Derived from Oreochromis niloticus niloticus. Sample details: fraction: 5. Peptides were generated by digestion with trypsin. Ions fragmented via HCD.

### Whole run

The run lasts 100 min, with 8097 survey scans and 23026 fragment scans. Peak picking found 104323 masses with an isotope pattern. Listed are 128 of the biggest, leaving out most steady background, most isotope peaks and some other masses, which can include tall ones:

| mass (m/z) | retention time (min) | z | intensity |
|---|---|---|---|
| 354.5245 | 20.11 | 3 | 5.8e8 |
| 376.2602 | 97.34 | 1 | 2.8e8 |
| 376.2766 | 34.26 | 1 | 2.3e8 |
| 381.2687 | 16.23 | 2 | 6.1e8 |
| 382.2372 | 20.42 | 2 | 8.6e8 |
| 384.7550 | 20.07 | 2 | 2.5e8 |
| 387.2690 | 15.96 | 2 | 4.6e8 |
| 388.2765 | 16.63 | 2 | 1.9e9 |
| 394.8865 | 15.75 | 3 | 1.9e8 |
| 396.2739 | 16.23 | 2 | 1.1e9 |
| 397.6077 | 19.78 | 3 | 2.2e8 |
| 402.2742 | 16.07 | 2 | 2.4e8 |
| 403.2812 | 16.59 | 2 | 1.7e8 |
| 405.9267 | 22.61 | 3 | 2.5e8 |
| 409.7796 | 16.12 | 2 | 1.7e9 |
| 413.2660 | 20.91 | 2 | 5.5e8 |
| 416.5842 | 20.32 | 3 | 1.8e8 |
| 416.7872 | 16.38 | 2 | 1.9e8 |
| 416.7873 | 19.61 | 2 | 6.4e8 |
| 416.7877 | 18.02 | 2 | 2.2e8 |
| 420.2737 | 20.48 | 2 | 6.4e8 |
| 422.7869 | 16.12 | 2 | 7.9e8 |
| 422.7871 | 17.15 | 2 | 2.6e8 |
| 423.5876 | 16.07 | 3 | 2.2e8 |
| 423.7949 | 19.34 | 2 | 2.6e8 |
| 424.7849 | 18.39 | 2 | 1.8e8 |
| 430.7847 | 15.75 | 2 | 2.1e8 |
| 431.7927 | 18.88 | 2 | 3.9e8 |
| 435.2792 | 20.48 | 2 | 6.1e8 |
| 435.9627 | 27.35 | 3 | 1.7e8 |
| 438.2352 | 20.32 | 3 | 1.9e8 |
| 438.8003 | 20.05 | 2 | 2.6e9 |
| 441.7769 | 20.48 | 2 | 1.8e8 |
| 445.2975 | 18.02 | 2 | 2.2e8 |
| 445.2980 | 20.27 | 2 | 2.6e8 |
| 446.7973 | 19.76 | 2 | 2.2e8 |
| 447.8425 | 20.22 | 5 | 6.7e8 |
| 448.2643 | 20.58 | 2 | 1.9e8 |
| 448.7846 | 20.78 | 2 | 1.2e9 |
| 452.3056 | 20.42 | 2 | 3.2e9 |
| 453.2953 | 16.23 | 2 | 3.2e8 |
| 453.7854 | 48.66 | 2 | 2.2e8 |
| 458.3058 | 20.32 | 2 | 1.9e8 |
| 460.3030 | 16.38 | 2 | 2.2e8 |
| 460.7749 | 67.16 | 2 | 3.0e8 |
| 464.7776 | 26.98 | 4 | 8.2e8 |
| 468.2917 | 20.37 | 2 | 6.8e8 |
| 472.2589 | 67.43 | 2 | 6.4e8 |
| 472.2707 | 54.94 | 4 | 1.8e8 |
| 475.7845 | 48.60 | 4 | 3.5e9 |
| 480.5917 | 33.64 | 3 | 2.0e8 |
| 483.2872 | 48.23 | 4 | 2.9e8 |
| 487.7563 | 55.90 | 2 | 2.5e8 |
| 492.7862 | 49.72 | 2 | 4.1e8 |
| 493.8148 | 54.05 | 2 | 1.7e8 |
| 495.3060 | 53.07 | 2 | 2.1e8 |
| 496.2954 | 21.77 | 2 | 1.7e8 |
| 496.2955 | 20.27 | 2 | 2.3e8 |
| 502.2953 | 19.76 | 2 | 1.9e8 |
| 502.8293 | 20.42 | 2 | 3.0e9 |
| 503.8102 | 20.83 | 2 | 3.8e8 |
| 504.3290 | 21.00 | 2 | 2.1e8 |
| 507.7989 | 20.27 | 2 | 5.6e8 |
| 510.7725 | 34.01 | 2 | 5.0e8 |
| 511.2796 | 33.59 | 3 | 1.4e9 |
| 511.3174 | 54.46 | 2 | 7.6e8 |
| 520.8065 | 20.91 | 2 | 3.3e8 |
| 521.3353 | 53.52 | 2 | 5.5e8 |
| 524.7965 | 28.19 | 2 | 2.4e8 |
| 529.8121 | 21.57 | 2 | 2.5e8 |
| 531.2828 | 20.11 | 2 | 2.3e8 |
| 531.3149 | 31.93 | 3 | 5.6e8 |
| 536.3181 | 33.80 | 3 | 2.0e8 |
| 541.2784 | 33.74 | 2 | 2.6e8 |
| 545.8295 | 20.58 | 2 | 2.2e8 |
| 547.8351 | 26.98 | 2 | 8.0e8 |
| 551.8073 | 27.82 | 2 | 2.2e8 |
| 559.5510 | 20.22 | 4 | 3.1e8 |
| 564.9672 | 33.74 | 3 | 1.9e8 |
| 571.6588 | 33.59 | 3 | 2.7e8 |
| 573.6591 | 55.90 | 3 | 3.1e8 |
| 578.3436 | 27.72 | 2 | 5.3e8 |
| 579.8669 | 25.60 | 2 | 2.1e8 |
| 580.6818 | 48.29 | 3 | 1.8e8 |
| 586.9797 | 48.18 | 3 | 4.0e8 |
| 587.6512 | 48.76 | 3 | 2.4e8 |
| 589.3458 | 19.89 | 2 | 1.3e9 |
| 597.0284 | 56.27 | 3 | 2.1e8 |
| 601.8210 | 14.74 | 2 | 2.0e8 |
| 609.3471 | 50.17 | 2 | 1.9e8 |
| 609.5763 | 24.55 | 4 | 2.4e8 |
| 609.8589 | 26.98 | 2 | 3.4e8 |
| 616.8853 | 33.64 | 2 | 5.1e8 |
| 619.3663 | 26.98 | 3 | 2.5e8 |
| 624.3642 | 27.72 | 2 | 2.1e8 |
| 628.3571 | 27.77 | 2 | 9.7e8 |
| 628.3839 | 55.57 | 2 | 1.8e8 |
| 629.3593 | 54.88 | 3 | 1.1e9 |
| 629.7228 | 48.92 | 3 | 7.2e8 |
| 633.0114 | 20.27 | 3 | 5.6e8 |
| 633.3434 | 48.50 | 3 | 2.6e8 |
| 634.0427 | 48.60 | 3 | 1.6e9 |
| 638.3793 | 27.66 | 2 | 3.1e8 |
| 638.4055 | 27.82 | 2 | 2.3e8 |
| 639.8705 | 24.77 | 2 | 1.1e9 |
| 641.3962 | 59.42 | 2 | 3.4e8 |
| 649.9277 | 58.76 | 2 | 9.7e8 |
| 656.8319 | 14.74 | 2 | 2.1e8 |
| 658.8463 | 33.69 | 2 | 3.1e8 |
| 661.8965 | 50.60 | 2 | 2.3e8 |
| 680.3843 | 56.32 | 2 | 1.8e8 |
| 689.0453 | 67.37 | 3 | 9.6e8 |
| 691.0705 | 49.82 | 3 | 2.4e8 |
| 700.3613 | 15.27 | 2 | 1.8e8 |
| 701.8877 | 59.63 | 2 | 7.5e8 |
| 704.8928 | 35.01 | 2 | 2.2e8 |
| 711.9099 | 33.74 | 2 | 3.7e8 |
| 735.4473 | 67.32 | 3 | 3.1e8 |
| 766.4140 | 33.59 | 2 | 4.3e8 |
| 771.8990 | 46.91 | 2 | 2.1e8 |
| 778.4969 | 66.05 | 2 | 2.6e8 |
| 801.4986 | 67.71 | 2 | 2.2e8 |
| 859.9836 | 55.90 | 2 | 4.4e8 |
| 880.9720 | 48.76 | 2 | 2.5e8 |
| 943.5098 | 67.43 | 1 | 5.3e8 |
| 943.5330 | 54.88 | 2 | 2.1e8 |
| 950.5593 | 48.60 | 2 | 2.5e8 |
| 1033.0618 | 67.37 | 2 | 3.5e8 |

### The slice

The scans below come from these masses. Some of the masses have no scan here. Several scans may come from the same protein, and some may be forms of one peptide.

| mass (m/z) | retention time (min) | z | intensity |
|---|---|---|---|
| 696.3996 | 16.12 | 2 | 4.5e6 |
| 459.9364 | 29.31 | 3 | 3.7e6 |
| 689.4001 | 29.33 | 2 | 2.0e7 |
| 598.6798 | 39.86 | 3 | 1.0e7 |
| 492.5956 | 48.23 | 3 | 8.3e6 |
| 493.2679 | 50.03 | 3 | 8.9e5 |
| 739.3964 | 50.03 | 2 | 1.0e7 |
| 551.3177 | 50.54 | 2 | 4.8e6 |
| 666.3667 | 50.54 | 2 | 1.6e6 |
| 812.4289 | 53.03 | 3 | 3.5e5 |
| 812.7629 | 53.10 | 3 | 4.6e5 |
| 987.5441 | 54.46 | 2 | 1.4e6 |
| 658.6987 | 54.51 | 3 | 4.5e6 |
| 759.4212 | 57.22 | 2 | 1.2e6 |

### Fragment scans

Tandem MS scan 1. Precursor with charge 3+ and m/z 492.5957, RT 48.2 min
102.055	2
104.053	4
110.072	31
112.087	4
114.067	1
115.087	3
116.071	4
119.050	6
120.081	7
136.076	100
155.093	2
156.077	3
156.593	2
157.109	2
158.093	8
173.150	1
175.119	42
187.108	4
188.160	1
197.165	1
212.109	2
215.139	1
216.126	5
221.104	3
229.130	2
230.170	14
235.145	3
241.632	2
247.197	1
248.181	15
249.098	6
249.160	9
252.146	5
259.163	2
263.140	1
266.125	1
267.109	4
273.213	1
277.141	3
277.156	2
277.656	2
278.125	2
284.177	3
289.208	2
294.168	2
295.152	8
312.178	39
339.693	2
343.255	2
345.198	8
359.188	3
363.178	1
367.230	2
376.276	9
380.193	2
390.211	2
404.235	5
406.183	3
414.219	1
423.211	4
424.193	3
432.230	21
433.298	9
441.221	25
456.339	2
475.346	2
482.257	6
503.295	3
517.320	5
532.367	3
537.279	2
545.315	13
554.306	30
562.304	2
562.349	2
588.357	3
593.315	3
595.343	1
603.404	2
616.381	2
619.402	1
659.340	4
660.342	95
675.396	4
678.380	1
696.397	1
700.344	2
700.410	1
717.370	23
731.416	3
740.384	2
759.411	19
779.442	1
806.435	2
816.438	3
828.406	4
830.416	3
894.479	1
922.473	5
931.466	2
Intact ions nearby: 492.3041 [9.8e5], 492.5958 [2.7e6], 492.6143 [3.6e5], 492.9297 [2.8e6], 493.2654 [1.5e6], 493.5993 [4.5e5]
Labelled peaks: y1+ +R 175.119 | y2+ +H 312.178 | y2++ 156.593 | y3+ +E 441.221 | y4+ +I 554.306 | y4++ 277.656 | y5+ +Y 717.370 | y5++ 359.188 | y6+ +V 816.438 | y7+ +D 931.466 | b1+ +(tmt)-D 345.198 | b2+ +S 432.230 | b3+ +L 545.315 | b4+ +D 660.342 | b5+ +V 759.411 | b6+ +Y 922.473 | y1-H2O+ 157.109 | y1-NH3+ 158.093 | y2-H2O+ 294.168 | y2-NH3+ 295.152 | y3-H2O+ 423.211 | y3-NH3+ 424.193 | y3-H2O++ 212.109 | y4-NH3+ 537.279 | y5-NH3+ 700.344 | b2-H2O+ 414.219 | a2+ 404.235 | a3+ 517.320 | a5+ 731.416 | a6+ 894.479 | int. VY-CO 235.145 | int. EH-H2O 249.098 | int. YI-CO 249.160 | int. VY 263.140 | int. EH 267.109 | int. YI 277.156 | int. IEH 380.193 | immonium E 102.055 | immonium H 110.072 | immonium R-NH3 112.087 | immonium Y 136.076 | tag ion 230.170
Candidate: (tmt)-DSLDVYIEHR
Posterior probability: 0.99
Other contenders: n/a
Protein: DNA replication licensing factor MCM7 (MCM7, A0A669D380)

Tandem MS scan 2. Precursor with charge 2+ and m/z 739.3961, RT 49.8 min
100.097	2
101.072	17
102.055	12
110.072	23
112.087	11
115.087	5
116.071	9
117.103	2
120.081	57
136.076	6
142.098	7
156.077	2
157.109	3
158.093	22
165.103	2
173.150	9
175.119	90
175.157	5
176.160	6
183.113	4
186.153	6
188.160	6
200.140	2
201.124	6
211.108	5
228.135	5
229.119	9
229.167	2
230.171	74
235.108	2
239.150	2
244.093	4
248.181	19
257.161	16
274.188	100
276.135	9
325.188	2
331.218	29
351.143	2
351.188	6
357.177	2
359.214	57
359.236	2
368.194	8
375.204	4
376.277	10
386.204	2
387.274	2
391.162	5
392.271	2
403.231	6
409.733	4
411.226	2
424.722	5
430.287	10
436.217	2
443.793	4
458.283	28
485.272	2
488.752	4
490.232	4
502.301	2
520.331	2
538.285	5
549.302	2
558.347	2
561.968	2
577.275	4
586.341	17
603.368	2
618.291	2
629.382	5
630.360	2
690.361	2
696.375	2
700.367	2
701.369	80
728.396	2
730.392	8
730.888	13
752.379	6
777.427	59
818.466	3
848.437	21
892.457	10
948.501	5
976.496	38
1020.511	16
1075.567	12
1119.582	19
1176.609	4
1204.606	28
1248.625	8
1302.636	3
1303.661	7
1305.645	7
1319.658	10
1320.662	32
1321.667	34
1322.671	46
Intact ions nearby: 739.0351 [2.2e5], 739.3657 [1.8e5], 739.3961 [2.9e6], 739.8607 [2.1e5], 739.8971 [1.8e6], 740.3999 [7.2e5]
Labelled peaks: y1+ +R 175.119 | y2+ +V 274.188 | y3+ +E 403.231 | y4+ +V 502.301 | y5+ +Q 630.360 | y6+ +F 777.427 | y7+ +D 892.457 | y8+ +Q 1020.511 | y9+ +V 1119.582 | b1+ +(tmt)-E 359.214 | b2+ +V 458.283 | b3+ +Q 586.341 | b4+ +D 701.369 | b5+ +F 848.437 | b6+ +Q 976.496 | b7+ +V 1075.567 | b8+ +E 1204.606 | y1-H2O+ 157.109 | y1-NH3+ 158.093 | y2-NH3+ 257.161 | y3-NH3+ 386.204 | y4-NH3+ 485.272 | a1+ 331.218 | a2+ 430.287 | a3+ 558.347 | a6+ 948.501 | a8+ 1176.609 | precursor-H2O++ 730.392 | precursor-NH3++ 730.888 | int. VQ-CO 200.140 | int. VE-CO 201.124 | int. VE-H2O 211.108 | int. VQ 228.135 | int. VE 229.119 | int. QD 244.093 | int. FQ 276.135 | int. QVE 357.177 | int. FQV 375.204 | int. QDF 391.162 | int. VQDF 490.232 | immonium Q 101.072 | immonium E 102.055 | immonium R-NH3 112.087 | immonium F 120.081 | tag ion 230.171
Candidate: (tmt)-EVQDFQVEVR
Posterior probability: 0.99
Other contenders: n/a
Protein: a variant or close relative of Alpha-2-macroglobulin-like (LOC106097386, A0A669BTA8)

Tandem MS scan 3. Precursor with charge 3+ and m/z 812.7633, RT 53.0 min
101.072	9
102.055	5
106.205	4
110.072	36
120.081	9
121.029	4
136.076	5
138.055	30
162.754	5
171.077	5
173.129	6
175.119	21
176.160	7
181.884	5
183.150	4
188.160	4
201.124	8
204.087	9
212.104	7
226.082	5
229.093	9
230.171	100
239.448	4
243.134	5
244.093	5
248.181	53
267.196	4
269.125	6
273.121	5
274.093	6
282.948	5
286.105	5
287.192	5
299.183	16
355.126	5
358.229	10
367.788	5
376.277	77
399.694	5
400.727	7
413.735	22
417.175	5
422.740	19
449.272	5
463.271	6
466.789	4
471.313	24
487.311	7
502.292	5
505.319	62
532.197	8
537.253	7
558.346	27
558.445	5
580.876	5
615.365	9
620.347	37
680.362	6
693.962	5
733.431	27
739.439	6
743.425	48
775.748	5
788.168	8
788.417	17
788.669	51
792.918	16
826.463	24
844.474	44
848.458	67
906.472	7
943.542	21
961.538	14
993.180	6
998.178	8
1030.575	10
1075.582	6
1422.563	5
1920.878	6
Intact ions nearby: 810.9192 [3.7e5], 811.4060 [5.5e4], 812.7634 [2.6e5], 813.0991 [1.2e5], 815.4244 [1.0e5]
Labelled peaks: y1+ +K(tmt) 376.277 | y2+ +E 505.319 | y3+ +D 620.347 | y4+ +I 733.431 | y5+ +D 848.458 | y6+ +I 961.538 | y7+ +N 1075.582 | b1+ +(tmt)-G 287.192 | b2+ +A 358.229 | b3+ +L 471.313 | b4+ +S 558.346 | b5+ +G 615.365 | b6+ +Q 743.425 | b7+ +T 844.474 | b8+ +V 943.542 | b9+ +S 1030.575 | y2-H2O+ 487.311 | b7-H2O+ 826.463 | int. LS-CO 173.129 | int. LS 201.124 | int. EN-H2O 226.082 | int. NN 229.093 | int. EN 244.093 | int. SGQ 273.121 | immonium Q 101.072 | immonium E 102.055 | tag ion 230.171
Candidate: (tmt)-GALSGQTVSSENNIDIDEK(tmt) isolated at M+1
Posterior probability: 0.98
Other contenders: n/a
Protein: Eukaryotic translation initiation factor 4E family member 3 (EIF4E3, I3KWP0)

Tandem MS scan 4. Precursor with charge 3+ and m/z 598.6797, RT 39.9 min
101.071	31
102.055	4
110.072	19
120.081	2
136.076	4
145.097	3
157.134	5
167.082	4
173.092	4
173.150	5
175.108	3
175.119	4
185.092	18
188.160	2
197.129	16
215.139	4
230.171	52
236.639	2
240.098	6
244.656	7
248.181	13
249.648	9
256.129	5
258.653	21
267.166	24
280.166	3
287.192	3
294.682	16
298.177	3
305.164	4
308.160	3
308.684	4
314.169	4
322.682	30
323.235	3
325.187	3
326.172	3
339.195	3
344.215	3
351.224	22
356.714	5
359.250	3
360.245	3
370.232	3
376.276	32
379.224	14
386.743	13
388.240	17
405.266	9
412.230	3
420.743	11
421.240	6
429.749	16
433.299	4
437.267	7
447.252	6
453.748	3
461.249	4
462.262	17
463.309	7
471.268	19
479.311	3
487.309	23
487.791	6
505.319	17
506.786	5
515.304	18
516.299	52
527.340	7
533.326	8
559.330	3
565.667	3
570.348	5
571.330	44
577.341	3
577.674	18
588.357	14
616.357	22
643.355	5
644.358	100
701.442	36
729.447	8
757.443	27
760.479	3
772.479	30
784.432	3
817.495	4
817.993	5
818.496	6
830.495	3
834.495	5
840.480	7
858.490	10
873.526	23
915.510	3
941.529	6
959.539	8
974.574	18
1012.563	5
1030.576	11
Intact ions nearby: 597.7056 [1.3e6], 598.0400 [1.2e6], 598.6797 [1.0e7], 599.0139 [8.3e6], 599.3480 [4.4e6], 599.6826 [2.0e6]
Labelled peaks: y1+ +K(tmt) 376.276 | y2+ +E 505.319 | b1+ +(tmt)-G 287.192 | b2+ +T 388.240 | b3+ +Q 516.299 | b4+ +Q 644.358 | b5+ +L 757.443 | b6+ +T 858.490 | y1-NH3+ 359.250 | y2-H2O+ 487.309 | y3-CH4SO+ 588.357 | y4-CH4SO+ 701.442 | y5-CH4SO+ 772.479 | y6-H2O+ 915.510 | b2-H2O+ 370.232 | b6-H2O+ 840.480 | a2+ 360.245 | a5+ 729.447 | a6+ 830.495 | immonium Q 101.071 | immonium E 102.055 | tag ion 230.171
Candidate: (tmt)-GTQQLTPAIM(ox)EK(tmt) isolated at M+3
Posterior probability: 0.80
Other contenders: (tmt)-GTQQLTP(ox)AIMEK(tmt) isolated at M+3 (0.20)
Too few site-determining ions to place the modification firmly.
Protein: a variant or close relative of Alpha-2-macroglobulin-like (LOC106097386, A0A669BTA8)

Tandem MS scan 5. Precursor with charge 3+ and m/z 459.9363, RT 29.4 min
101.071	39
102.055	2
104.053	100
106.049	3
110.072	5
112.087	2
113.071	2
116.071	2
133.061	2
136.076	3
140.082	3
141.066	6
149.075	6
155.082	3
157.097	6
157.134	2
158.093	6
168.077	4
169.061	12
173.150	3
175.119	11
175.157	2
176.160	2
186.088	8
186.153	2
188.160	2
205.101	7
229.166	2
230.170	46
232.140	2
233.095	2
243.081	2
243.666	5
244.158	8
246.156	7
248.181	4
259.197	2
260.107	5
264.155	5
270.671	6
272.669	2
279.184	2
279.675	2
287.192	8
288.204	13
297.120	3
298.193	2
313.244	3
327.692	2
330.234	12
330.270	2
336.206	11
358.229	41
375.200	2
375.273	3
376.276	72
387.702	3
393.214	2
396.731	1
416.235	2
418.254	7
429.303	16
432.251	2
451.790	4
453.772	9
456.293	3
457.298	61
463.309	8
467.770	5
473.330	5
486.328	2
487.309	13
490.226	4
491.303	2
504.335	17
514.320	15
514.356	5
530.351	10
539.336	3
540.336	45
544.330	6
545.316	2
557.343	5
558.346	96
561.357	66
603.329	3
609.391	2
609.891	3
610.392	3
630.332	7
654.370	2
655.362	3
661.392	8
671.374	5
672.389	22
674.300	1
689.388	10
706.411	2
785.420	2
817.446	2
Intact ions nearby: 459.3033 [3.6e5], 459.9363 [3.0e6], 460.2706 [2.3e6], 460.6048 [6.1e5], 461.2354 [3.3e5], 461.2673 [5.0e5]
Labelled peaks: y1+ +K(tmt) 376.276 | y2+ +Q 504.335 | y3+ +G 561.357 | b1+ +(tmt)-G 287.192 | b2+ +A 358.229 | b3+ +V 457.298 | b4+ +T 558.346 | b5+ +M 689.388 | b6+ +Q 817.446 | y2-H2O+ 486.328 | y2-NH3+ 487.309 | y2-NH3++ 244.158 | y3-NH3+ 544.330 | y3-NH3++ 272.669 | y4-NH3+ 672.389 | b4-H2O+ 540.336 | b5-H2O+ 671.374 | a1+ 259.197 | a2+ 330.234 | a3+ 429.303 | a4+ 530.351 | a5+ 661.392 | int. QG-CO 158.093 | int. QG 186.088 | int. TM-CO 205.101 | int. TM 233.095 | int. MQ 260.107 | immonium Q 101.071 | immonium M 104.053 | tag ion 230.170
Candidate: (tmt)-GAVTMQGQK(tmt)
Posterior probability: 0.99
Other contenders: n/a
Protein: Alpha-2-macroglobulin-like (LOC106097386, A0A669BTA8)

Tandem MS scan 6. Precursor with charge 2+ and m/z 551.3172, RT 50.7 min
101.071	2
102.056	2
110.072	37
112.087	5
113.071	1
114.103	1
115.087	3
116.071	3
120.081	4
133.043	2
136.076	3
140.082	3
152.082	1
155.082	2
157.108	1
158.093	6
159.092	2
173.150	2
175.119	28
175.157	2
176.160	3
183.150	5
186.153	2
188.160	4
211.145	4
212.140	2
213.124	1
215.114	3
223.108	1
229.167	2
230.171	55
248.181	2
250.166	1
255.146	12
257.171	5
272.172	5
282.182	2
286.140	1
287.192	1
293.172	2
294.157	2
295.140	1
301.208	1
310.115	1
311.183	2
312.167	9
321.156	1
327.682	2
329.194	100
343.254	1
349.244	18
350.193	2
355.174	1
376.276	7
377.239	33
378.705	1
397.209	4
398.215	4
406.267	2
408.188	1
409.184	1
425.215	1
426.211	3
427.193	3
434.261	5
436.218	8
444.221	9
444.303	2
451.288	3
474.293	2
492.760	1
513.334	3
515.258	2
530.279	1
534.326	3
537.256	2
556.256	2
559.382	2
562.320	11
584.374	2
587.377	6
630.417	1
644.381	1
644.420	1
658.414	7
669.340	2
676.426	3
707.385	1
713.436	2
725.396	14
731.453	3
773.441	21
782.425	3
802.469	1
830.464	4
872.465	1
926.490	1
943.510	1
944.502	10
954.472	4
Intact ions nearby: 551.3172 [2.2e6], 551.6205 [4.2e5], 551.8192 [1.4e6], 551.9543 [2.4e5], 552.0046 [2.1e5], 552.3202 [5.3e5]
Labelled peaks: no assignments
Candidate: no reliable match

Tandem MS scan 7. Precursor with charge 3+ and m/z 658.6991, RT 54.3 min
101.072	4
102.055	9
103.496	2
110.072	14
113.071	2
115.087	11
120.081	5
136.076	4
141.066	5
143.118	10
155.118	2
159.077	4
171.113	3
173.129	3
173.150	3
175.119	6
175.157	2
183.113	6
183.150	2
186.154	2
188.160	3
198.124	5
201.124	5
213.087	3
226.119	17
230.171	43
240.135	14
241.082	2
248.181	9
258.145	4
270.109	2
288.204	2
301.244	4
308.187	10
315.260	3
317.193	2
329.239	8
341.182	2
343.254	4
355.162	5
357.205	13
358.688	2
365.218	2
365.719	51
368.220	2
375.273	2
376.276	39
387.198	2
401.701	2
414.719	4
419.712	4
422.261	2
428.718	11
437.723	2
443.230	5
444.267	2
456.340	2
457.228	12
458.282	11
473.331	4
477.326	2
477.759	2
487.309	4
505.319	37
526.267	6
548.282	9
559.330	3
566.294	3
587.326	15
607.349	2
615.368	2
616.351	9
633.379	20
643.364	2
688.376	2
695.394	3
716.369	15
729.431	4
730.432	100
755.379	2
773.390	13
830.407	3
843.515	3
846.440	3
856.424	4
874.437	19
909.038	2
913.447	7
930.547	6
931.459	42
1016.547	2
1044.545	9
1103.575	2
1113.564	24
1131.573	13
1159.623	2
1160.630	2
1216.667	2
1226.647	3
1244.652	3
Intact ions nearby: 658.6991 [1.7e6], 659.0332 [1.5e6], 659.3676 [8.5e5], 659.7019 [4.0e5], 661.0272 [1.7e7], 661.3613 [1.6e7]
Labelled peaks: y1+ +K(tmt) 376.276 | y2+ +E 505.319 | y3+ +Q 633.379 | y3++ 317.193 | y4+ +P 730.432 | y4++ 365.719 | y5+ +L 843.515 | y5++ 422.261 | y6+ +S 930.547 | b1+ +(tmt)-V 329.239 | b2+ +E 458.282 | b3+ +E 587.326 | b4+ +E 716.369 | b5+ +G 773.390 | b6+ +T 874.437 | b7+ +G 931.459 | b8+ +I 1044.545 | b9+ +S 1131.573 | b10+ +L 1244.652 | y2-H2O+ 487.309 | y3-H2O+ 615.368 | y3-NH3+ 616.351 | y3-H2O++ 308.187 | y4-NH3++ 357.205 | b5-H2O+ 755.379 | b6-H2O+ 856.424 | b7-H2O+ 913.447 | b9-H2O+ 1113.564 | b10-H2O+ 1226.647 | a1+ 301.244 | a3+ 559.330 | a4+ 688.376 | a6+ 846.440 | a8+ 1016.547 | a9+ 1103.575 | a10+ 1216.667 | int. GT-H2O 141.066 | int. GI-CO 143.118 | int. GT 159.077 | int. GI 171.113 | int. IS-CO 173.129 | int. IS-H2O 183.113 | int. PQ-CO 198.124 | int. IS 201.124 | int. PQ 226.119 | int. GIS-H2O 240.135 | int. GIS 258.145 | int. PQE 355.162 | immonium Q 101.072 | immonium E 102.055 | tag ion 230.171
Candidate: (tmt)-VEEEGTGISLPQEK(tmt)
Posterior probability: 0.99
Other contenders: n/a
Protein: a variant or close relative of Alpha-2-macroglobulin-like (LOC106097386, A0A669BTA8)

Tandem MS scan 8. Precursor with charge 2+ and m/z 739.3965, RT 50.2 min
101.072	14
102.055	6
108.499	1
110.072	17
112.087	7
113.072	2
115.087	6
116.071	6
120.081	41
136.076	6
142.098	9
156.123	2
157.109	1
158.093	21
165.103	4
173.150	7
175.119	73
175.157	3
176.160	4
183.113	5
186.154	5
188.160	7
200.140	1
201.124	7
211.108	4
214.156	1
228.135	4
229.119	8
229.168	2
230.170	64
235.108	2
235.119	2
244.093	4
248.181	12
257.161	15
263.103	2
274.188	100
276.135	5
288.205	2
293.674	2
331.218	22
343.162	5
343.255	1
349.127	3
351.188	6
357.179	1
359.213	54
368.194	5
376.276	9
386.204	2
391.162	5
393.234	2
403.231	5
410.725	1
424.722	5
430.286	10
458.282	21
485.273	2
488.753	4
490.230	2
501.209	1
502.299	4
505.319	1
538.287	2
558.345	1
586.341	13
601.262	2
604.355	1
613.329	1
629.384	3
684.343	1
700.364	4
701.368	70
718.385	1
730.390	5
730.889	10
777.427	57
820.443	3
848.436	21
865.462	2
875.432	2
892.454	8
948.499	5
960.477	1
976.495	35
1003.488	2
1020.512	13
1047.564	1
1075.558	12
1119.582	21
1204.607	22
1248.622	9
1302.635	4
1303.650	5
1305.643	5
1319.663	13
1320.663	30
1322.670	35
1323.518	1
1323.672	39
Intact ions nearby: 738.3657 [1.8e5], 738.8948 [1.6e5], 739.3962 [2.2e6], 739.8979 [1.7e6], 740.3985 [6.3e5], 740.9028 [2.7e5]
The same precursor as scan 2 and at about the same time. Recurring here: scan 2's y1+, y2+, y3+, y4+, y6+, y7+, y8+ and y9+.
Labelled peaks: y1+ +R 175.119 | y2+ +V 274.188 | y3+ +E 403.231 | y4+ +V 502.299 | y6+ +FQ 777.427 | y7+ +D 892.454 | y8+ +Q 1020.512 | y9+ +V 1119.582 | b1+ +(tmt)-E 359.213 | b2+ +V 458.282 | b3+ +Q 586.341 | b4+ +D 701.368 | b5+ +F 848.436 | b6+ +Q 976.495 | b7+ +V 1075.558 | b8+ +E 1204.607 | y1-H2O+ 157.109 | y1-NH3+ 158.093 | y2-NH3+ 257.161 | y3-NH3+ 386.204 | y4-NH3+ 485.273 | y5-NH3+ 613.329 | y7-NH3+ 875.432 | y8-NH3+ 1003.488 | b4-NH3+ 684.343 | a1+ 331.218 | a2+ 430.286 | a3+ 558.345 | a5+ 820.443 | a6+ 948.499 | a7+ 1047.564 | precursor-H2O++ 730.390 | precursor-NH3++ 730.889 | int. VQ-CO 200.140 | int. VE-CO 201.124 | int. VE-H2O 211.108 | int. VQ 228.135 | int. VE 229.119 | int. DF-CO 235.108 | int. QD 244.093 | int. DF 263.103 | int. FQ 276.135 | int. VQD 343.162 | int. QVE 357.179 | int. QDF 391.162 | int. VQDF 490.230 | immonium Q 101.072 | immonium E 102.055 | immonium R-NH3 112.087 | immonium F 120.081 | tag ion 230.170
Candidate: (tmt)-EVQDFQVEVR
Posterior probability: 0.99
Other contenders: n/a
Protein: a variant or close relative of Alpha-2-macroglobulin-like (LOC106097386, A0A669BTA8)

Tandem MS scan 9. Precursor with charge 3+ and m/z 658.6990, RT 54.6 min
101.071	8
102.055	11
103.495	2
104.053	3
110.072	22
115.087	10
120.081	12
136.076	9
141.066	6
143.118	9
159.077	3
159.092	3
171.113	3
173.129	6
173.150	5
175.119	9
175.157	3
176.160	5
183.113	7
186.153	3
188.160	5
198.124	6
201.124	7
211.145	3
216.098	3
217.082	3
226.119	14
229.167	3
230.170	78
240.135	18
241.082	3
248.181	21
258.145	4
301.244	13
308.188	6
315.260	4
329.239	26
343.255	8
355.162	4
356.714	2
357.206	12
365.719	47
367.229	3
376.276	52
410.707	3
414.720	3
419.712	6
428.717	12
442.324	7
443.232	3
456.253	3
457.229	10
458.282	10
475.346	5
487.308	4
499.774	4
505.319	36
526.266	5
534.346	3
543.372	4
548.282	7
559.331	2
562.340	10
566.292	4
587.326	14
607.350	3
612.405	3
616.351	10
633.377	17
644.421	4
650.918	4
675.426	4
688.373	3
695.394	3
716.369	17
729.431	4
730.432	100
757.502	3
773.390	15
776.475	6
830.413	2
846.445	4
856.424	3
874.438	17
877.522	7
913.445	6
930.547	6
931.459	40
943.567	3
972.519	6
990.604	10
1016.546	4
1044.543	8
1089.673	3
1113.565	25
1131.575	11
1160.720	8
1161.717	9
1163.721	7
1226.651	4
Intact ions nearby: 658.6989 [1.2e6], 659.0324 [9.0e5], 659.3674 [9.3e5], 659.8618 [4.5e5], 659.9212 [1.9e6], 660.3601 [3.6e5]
The same precursor as scan 7 and at about the same time. Recurring here: that scan's b8+, b9+, y1+, y2+, y3+, y4+, y4++ and y6+.
Labelled peaks: y1+ +K(tmt) 376.276 | y2+ +E 505.319 | y3+ +Q 633.377 | y4+ +P 730.432 | y4++ 365.719 | y6+ +SL 930.547 | b1+ +(tmt)-V 329.239 | b2+ +E 458.282 | b3+ +E 587.326 | b4+ +E 716.369 | b5+ +G 773.390 | b6+ +T 874.438 | b7+ +G 931.459 | b8+ +I 1044.543 | b9+ +S 1131.575 | y2-H2O+ 487.308 | y3-NH3+ 616.351 | y3-H2O++ 308.188 | y4-H2O++ 356.714 | y4-NH3++ 357.206 | b6-H2O+ 856.424 | b7-H2O+ 913.445 | b9-H2O+ 1113.565 | b10-H2O+ 1226.651 | a1+ 301.244 | a3+ 559.331 | a4+ 688.373 | a6+ 846.445 | a8+ 1016.546 | int. GT-H2O 141.066 | int. GI-CO 143.118 | int. GT 159.077 | int. GI 171.113 | int. IS-CO 173.129 | int. IS-H2O 183.113 | int. PQ-CO 198.124 | int. IS 201.124 | int. LP 211.145 | int. GTG 216.098 | int. PQ 226.119 | int. GIS-H2O 240.135 | int. GIS 258.145 | int. PQE 355.162 | immonium Q 101.071 | immonium E 102.055 | tag ion 230.170
Candidate: (tmt)-VEEEGTGISLPQEK(tmt)
Posterior probability: 0.99
Other contenders: n/a
Protein: a variant or close relative of Alpha-2-macroglobulin-like (LOC106097386, A0A669BTA8)

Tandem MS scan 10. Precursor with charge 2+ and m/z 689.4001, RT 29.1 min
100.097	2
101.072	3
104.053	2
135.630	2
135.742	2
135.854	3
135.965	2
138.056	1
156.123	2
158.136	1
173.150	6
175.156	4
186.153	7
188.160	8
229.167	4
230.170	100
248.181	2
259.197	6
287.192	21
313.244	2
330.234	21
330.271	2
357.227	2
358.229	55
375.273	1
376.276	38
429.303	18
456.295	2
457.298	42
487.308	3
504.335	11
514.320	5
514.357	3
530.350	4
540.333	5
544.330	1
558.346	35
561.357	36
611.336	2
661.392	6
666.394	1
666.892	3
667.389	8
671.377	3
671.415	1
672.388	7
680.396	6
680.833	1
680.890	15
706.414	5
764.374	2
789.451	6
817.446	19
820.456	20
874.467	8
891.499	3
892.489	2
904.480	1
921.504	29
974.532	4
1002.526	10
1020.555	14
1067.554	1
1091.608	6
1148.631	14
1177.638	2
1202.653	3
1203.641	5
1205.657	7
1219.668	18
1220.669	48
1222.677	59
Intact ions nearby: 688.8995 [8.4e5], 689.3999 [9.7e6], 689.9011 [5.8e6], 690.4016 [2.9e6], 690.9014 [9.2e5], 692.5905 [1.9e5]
The same neutral mass as scan 5, in a different charge state and at about the same time. The peaks in common include that scan's b1+, b2+, b3+, b4+, b6+, y1+, y2+ and y3+.
Labelled peaks: y1+ +K(tmt) 376.276 | y2+ +Q 504.335 | y3+ +G 561.357 | y5+ +MQ 820.456 | y6+ +T 921.504 | y8+ +AV 1091.608 | b1+ +(tmt)-G 287.192 | b2+ +A 358.229 | b3+ +V 457.298 | b4+ +T 558.346 | b6+ +MQ 817.446 | b7+ +G 874.467 | b8+ +Q 1002.526 | y2-NH3+ 487.308 | y3-NH3+ 544.330 | y4-NH3+ 672.388 | y6-NH3+ 904.480 | b4-H2O+ 540.333 | b5-H2O+ 671.377 | a1+ 259.197 | a2+ 330.234 | a3+ 429.303 | a4+ 530.350 | a6+ 789.451 | a8+ 974.532 | precursor-H2O++ 680.396 | precursor-NH3++ 680.890 | immonium Q 101.072 | immonium M 104.053 | tag ion 230.170
Candidate: (tmt)-GAVTMQGQK(tmt)
Posterior probability: 0.99
Other contenders: n/a
Protein: Alpha-2-macroglobulin-like (LOC106097386, A0A669BTA8)

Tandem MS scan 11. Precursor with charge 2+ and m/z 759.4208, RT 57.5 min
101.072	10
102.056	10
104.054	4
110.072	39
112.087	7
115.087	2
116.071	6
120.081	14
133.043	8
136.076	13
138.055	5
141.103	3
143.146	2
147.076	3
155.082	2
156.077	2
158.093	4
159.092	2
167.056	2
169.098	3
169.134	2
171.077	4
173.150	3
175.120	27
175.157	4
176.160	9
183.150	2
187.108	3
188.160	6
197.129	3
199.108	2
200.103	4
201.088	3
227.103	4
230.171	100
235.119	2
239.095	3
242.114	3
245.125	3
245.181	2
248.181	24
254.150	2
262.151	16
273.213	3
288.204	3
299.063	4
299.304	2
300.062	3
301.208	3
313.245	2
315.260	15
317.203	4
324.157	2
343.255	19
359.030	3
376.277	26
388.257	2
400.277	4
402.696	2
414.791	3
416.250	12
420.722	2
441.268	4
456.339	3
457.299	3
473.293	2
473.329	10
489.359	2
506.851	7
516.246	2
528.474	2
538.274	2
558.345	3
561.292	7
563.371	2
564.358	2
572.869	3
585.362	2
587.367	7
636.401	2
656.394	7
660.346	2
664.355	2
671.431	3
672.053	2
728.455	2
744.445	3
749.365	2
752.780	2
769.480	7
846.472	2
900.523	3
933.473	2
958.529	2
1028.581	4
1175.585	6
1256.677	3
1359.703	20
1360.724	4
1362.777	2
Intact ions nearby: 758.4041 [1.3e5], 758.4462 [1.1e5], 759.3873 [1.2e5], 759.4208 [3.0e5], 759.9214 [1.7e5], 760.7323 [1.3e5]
Labelled peaks: y1+ +R 175.120 | y2+ +S 262.151 | y7+ 749.365 | y11+ 1175.585 | b1+ +(tmt)-I 343.255 | b2+ +N 457.299 | b3+ +Q 585.362 | b4+ +A 656.394 | b5+ +I 769.480 | b6+ +M 900.523 | b8+ +AG 1028.581 | b10+ +VE 1256.677 | y1-NH3+ 158.093 | y2-NH3+ 245.125 | a1+ 315.260 | immonium Q 101.072 | immonium E 102.056 | immonium M 104.054 | immonium R-NH3 112.087 | tag ion 230.171
Candidate: (tmt)-INQAIMAGVESR
Posterior probability: 0.99
Other contenders: n/a
Protein: Alcohol dehydrogenase 8b (LOC100702802, A0A669AY10)

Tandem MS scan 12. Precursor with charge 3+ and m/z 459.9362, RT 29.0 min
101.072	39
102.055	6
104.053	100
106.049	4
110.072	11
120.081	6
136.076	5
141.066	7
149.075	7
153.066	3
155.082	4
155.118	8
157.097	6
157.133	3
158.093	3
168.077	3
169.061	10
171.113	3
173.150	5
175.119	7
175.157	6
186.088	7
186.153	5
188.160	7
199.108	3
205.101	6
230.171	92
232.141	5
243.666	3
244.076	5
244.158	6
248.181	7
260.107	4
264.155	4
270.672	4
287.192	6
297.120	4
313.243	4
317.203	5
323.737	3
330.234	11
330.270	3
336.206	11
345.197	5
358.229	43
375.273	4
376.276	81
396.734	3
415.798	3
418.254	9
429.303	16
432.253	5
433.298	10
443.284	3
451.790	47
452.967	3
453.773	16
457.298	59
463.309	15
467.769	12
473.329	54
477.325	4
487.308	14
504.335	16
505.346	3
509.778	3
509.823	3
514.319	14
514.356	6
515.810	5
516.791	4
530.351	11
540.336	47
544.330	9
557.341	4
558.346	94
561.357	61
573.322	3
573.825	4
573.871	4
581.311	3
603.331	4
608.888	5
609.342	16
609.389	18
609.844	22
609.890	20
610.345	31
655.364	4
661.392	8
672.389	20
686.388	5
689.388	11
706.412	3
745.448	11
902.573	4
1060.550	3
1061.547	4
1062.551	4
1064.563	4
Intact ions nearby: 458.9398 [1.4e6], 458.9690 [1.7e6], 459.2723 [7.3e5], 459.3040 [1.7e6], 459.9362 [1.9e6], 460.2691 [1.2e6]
Same precursor as scan 5 and at about the same time. Recurring here: that scan's b1+, b2+, b3+, b4+, b5+, y1+, y2+ and y3+.
Labelled peaks: y1+ +K(tmt) 376.276 | y2+ +Q 504.335 | y3+ +G 561.357 | b1+ +(tmt)-G 287.192 | b2+ +A 358.229 | b3+ +V 457.298 | b4+ +T 558.346 | b5+ +M 689.388 | y2-NH3+ 487.308 | y2-NH3++ 244.158 | y3-NH3+ 544.330 | y4-NH3+ 672.389 | b4-H2O+ 540.336 | a2+ 330.234 | a3+ 429.303 | a4+ 530.351 | a5+ 661.392 | int. QG-CO 158.093 | int. AV 171.113 | int. QG 186.088 | int. MQ 260.107 | immonium Q 101.072 | immonium M 104.053 | tag ion 230.171
Candidate: (tmt)-GAVTMQGQK(tmt)
Posterior probability: 0.99
Other contenders: n/a
Protein: Alpha-2-macroglobulin-like (LOC106097386, A0A669BTA8)

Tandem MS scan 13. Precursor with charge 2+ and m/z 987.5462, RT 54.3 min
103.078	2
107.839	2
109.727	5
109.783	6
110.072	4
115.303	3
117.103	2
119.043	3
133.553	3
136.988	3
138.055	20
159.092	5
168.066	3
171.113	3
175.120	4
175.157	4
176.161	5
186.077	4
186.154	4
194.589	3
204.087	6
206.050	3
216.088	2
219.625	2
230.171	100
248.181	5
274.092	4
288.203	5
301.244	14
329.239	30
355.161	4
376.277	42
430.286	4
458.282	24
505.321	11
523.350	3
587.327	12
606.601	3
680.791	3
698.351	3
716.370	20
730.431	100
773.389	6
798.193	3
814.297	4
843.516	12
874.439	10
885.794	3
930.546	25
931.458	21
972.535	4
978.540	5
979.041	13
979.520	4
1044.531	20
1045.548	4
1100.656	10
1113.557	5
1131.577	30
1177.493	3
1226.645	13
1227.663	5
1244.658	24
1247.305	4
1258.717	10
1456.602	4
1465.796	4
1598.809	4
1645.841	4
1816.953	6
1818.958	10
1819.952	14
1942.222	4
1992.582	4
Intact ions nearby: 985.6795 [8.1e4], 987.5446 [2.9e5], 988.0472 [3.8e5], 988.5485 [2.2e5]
Same neutral mass as scan 7, at another charge and at about the same time. The peaks in common include scan 7's b8+, b9+, b10+, y1+, y2+, y4+, y5+ and y6+.
Labelled peaks: y1+ +K(tmt) 376.277 | y2+ +E 505.321 | y4+ +PQ 730.431 | y5+ +L 843.516 | y6+ +S 930.546 | y8+ +GI 1100.656 | y10+ +GT 1258.717 | y13+ +EEE 1645.841 | b1+ +(tmt)-V 329.239 | b2+ +E 458.282 | b3+ +E 587.327 | b4+ +E 716.370 | b5+ +G 773.389 | b6+ +T 874.439 | b7+ +G 931.458 | b8+ +I 1044.531 | b9+ +S 1131.577 | b10+ +L 1244.658 | b13+ +PQE 1598.809 | b4-H2O+ 698.351 | b9-H2O+ 1113.557 | b10-H2O+ 1226.645 | a1+ 301.244 | a2+ 430.286 | precursor-H2O++ 978.540 | precursor-NH3++ 979.041 | int. GI 171.113 | int. PQE 355.161 | tag ion 230.171
Candidate: (tmt)-VEEEGTGISLPQEK(tmt)
Posterior probability: 0.99
Other contenders: n/a
Protein: a variant or close relative of Alpha-2-macroglobulin-like (LOC106097386, A0A669BTA8)

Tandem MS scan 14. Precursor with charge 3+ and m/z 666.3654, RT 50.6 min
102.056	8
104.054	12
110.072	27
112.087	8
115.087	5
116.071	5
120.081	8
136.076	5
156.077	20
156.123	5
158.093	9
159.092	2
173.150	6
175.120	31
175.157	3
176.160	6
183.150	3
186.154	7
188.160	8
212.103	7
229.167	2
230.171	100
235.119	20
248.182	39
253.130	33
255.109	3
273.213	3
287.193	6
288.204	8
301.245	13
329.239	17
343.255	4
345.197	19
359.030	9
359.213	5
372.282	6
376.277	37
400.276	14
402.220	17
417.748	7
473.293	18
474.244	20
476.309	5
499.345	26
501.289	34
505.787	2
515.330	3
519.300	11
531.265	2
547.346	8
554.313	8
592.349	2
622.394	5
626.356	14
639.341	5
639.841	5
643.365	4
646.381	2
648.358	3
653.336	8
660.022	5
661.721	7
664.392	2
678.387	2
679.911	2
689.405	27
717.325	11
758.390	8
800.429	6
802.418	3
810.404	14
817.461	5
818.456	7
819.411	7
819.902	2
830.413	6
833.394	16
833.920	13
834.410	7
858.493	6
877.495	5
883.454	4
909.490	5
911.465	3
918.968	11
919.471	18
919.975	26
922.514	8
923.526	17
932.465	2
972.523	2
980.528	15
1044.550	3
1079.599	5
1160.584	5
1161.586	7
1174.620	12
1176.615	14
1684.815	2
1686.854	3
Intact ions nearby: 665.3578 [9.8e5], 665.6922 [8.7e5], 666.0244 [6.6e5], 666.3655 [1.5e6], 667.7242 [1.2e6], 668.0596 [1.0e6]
Labelled peaks: y1+ +K(tmt) 376.277 | y3+ +TD 592.349 | y4+ +P 689.405 | y5+ +E 818.456 | y8+ +PNM 1160.584 | b1+ +(tmt)-V 329.239 | b2+ +F 476.309 | b3+ +A 547.346 | b4+ +M 678.387 | b5++ +R 417.748 | b8+ +PNM 1176.615 | b9++ +E 653.336 | y2-H2O+ 473.293 | y6-NH3+ 932.465 | b5-NH3+ 817.461 | a1+ 301.245 | immonium E 102.056 | immonium M 104.054 | immonium R-NH3 112.087 | immonium F 120.081 | tag ion 230.171 | y8+ 13C 1161.586
Candidate: (tmt)-VFAMRPNMEPTDK(tmt) isolated at M+3
Posterior probability: 0.99
Other contenders: n/a
Protein: Complement component c3a, duplicate 5 (LOC100691917, I3KHY2)

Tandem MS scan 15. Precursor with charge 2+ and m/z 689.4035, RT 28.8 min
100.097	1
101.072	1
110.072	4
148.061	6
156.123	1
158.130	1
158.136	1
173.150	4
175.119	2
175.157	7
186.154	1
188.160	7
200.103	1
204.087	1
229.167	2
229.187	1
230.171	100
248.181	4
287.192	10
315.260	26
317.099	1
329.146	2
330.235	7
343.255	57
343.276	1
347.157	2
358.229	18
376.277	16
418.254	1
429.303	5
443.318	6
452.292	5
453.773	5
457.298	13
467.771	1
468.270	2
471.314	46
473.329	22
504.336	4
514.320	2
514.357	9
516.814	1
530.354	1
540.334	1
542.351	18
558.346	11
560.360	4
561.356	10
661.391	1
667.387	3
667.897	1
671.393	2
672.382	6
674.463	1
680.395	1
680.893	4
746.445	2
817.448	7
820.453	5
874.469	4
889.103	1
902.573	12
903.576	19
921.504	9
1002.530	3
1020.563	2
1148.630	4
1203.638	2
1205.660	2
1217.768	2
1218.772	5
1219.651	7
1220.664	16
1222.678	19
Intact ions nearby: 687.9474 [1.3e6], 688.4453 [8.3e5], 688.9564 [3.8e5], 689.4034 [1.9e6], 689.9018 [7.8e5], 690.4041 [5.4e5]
Same neutral mass as scan 5, in a different charge state. Shared peaks include scan 5's b1+, b2+, b3+, b4+, b6+, y1+, y2+ and y3+.
Labelled peaks: y1+ +K(tmt) 376.277 | y2+ +Q 504.336 | y3+ +G 561.356 | y5+ +MQ 820.453 | y6+ +T 921.504 | y7+ +V 1020.563 | b1+ +(tmt)-G 287.192 | b2+ +A 358.229 | b3+ +V 457.298 | b4+ +T 558.346 | b6+ +MQ 817.448 | b7+ +G 874.469 | b8+ +Q 1002.530 | b4-H2O+ 540.334 | a2+ 330.235 | a3+ 429.303 | a4+ 530.354 | precursor-H2O++ 680.395 | precursor-NH3++ 680.893 | immonium Q 101.072 | tag ion 230.171
Candidate: (tmt)-GAVTMQGQK(tmt)
Posterior probability: 0.99
Other contenders: n/a
Protein: Alpha-2-macroglobulin-like (LOC106097386, A0A669BTA8)

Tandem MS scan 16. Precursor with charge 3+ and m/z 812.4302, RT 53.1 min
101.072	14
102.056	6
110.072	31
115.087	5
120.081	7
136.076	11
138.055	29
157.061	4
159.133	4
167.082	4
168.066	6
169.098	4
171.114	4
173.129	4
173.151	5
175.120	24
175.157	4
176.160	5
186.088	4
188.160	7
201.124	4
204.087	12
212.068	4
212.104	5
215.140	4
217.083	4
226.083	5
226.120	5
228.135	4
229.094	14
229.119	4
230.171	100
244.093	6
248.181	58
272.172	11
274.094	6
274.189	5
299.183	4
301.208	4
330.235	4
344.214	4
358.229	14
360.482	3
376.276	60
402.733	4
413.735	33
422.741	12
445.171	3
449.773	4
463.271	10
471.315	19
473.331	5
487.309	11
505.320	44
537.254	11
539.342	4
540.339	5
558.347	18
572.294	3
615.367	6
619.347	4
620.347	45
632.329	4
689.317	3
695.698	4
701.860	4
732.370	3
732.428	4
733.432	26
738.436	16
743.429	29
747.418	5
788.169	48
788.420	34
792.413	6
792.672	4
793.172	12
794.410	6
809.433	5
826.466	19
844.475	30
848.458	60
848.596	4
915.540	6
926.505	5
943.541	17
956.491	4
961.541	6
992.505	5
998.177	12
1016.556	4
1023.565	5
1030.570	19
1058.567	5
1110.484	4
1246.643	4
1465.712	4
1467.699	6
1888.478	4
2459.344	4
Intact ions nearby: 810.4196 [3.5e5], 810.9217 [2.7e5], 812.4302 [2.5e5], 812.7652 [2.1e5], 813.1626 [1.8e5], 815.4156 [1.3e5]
Labelled peaks: y1+ +K(tmt) 376.276 | y2+ +E 505.320 | y3+ +D 620.347 | y4+ +I 733.432 | y5+ +D 848.458 | y6+ +I 961.541 | b2+ +(tmt)-GA 358.229 | b3+ +L 471.315 | b4+ +S 558.347 | b5+ +G 615.367 | b6+ +Q 743.429 | b7+ +T 844.475 | b8+ +V 943.541 | b9+ +S 1030.570 | b11+ +SE 1246.643 | y2-H2O+ 487.309 | y7-NH3+ 1058.567 | b4-H2O+ 540.339 | b7-H2O+ 826.466 | a2+ 330.235 | int. SENN 445.171 | immonium Q 101.072 | immonium E 102.056 | tag ion 230.171
Candidate: (tmt)-GALSGQTVSSENNIDIDEK(tmt)
Posterior probability: 0.99
Other contenders: n/a
Protein: Eukaryotic translation initiation factor 4E family member 3 (EIF4E3, I3KWP0)

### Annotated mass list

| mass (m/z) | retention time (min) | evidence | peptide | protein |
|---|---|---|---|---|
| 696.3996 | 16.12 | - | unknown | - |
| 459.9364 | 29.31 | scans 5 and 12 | (tmt)-GAVTMQGQK(tmt) | Alpha-2-macroglobulin-like (A0A669BTA8) |
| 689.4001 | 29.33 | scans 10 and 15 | (tmt)-GAVTMQGQK(tmt) | Alpha-2-macroglobulin-like (A0A669BTA8) |
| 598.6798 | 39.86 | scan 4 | (tmt)-GTQQLTPAIM(ox)EK(tmt) isolated at M+3 (site uncertain) | a variant or close relative of Alpha-2-macroglobulin-like (A0A669BTA8) |
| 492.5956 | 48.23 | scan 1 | (tmt)-DSLDVYIEHR | MCM7 |
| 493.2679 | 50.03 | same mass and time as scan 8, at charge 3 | (tmt)-EVQDFQVEVR | a variant or close relative of Alpha-2-macroglobulin-like (A0A669BTA8) |
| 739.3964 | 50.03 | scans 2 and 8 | (tmt)-EVQDFQVEVR | a variant or close relative of Alpha-2-macroglobulin-like (A0A669BTA8) |
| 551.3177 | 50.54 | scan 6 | unknown | - |
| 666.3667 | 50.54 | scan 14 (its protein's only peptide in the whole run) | (tmt)-VFAMRPNMEPTDK(tmt) isolated at M+3 | Complement component c3a, duplicate 5 (I3KHY2) (rests on one peptide) |
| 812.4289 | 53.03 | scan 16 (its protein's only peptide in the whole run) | (tmt)-GALSGQTVSSENNIDIDEK(tmt) | EIF4E3 (rests on one peptide) |
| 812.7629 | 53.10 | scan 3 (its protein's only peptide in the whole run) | (tmt)-GALSGQTVSSENNIDIDEK(tmt) isolated at M+1 | EIF4E3 (rests on one peptide) |
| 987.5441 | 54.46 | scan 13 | (tmt)-VEEEGTGISLPQEK(tmt) | a variant or close relative of Alpha-2-macroglobulin-like (A0A669BTA8) |
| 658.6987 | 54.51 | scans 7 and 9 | (tmt)-VEEEGTGISLPQEK(tmt) | a variant or close relative of Alpha-2-macroglobulin-like (A0A669BTA8) |
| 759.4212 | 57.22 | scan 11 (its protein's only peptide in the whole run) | (tmt)-INQAIMAGVESR | Alcohol dehydrogenase 8b (A0A669AY10) (rests on one peptide) |

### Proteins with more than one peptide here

- Scans 2, 4, 5, 7, 8, 9, 10, 12, 13 and 15: 4 peptides of Alpha-2-macroglobulin-like (LOC106097386, A0A669BTA8) or of its close relatives.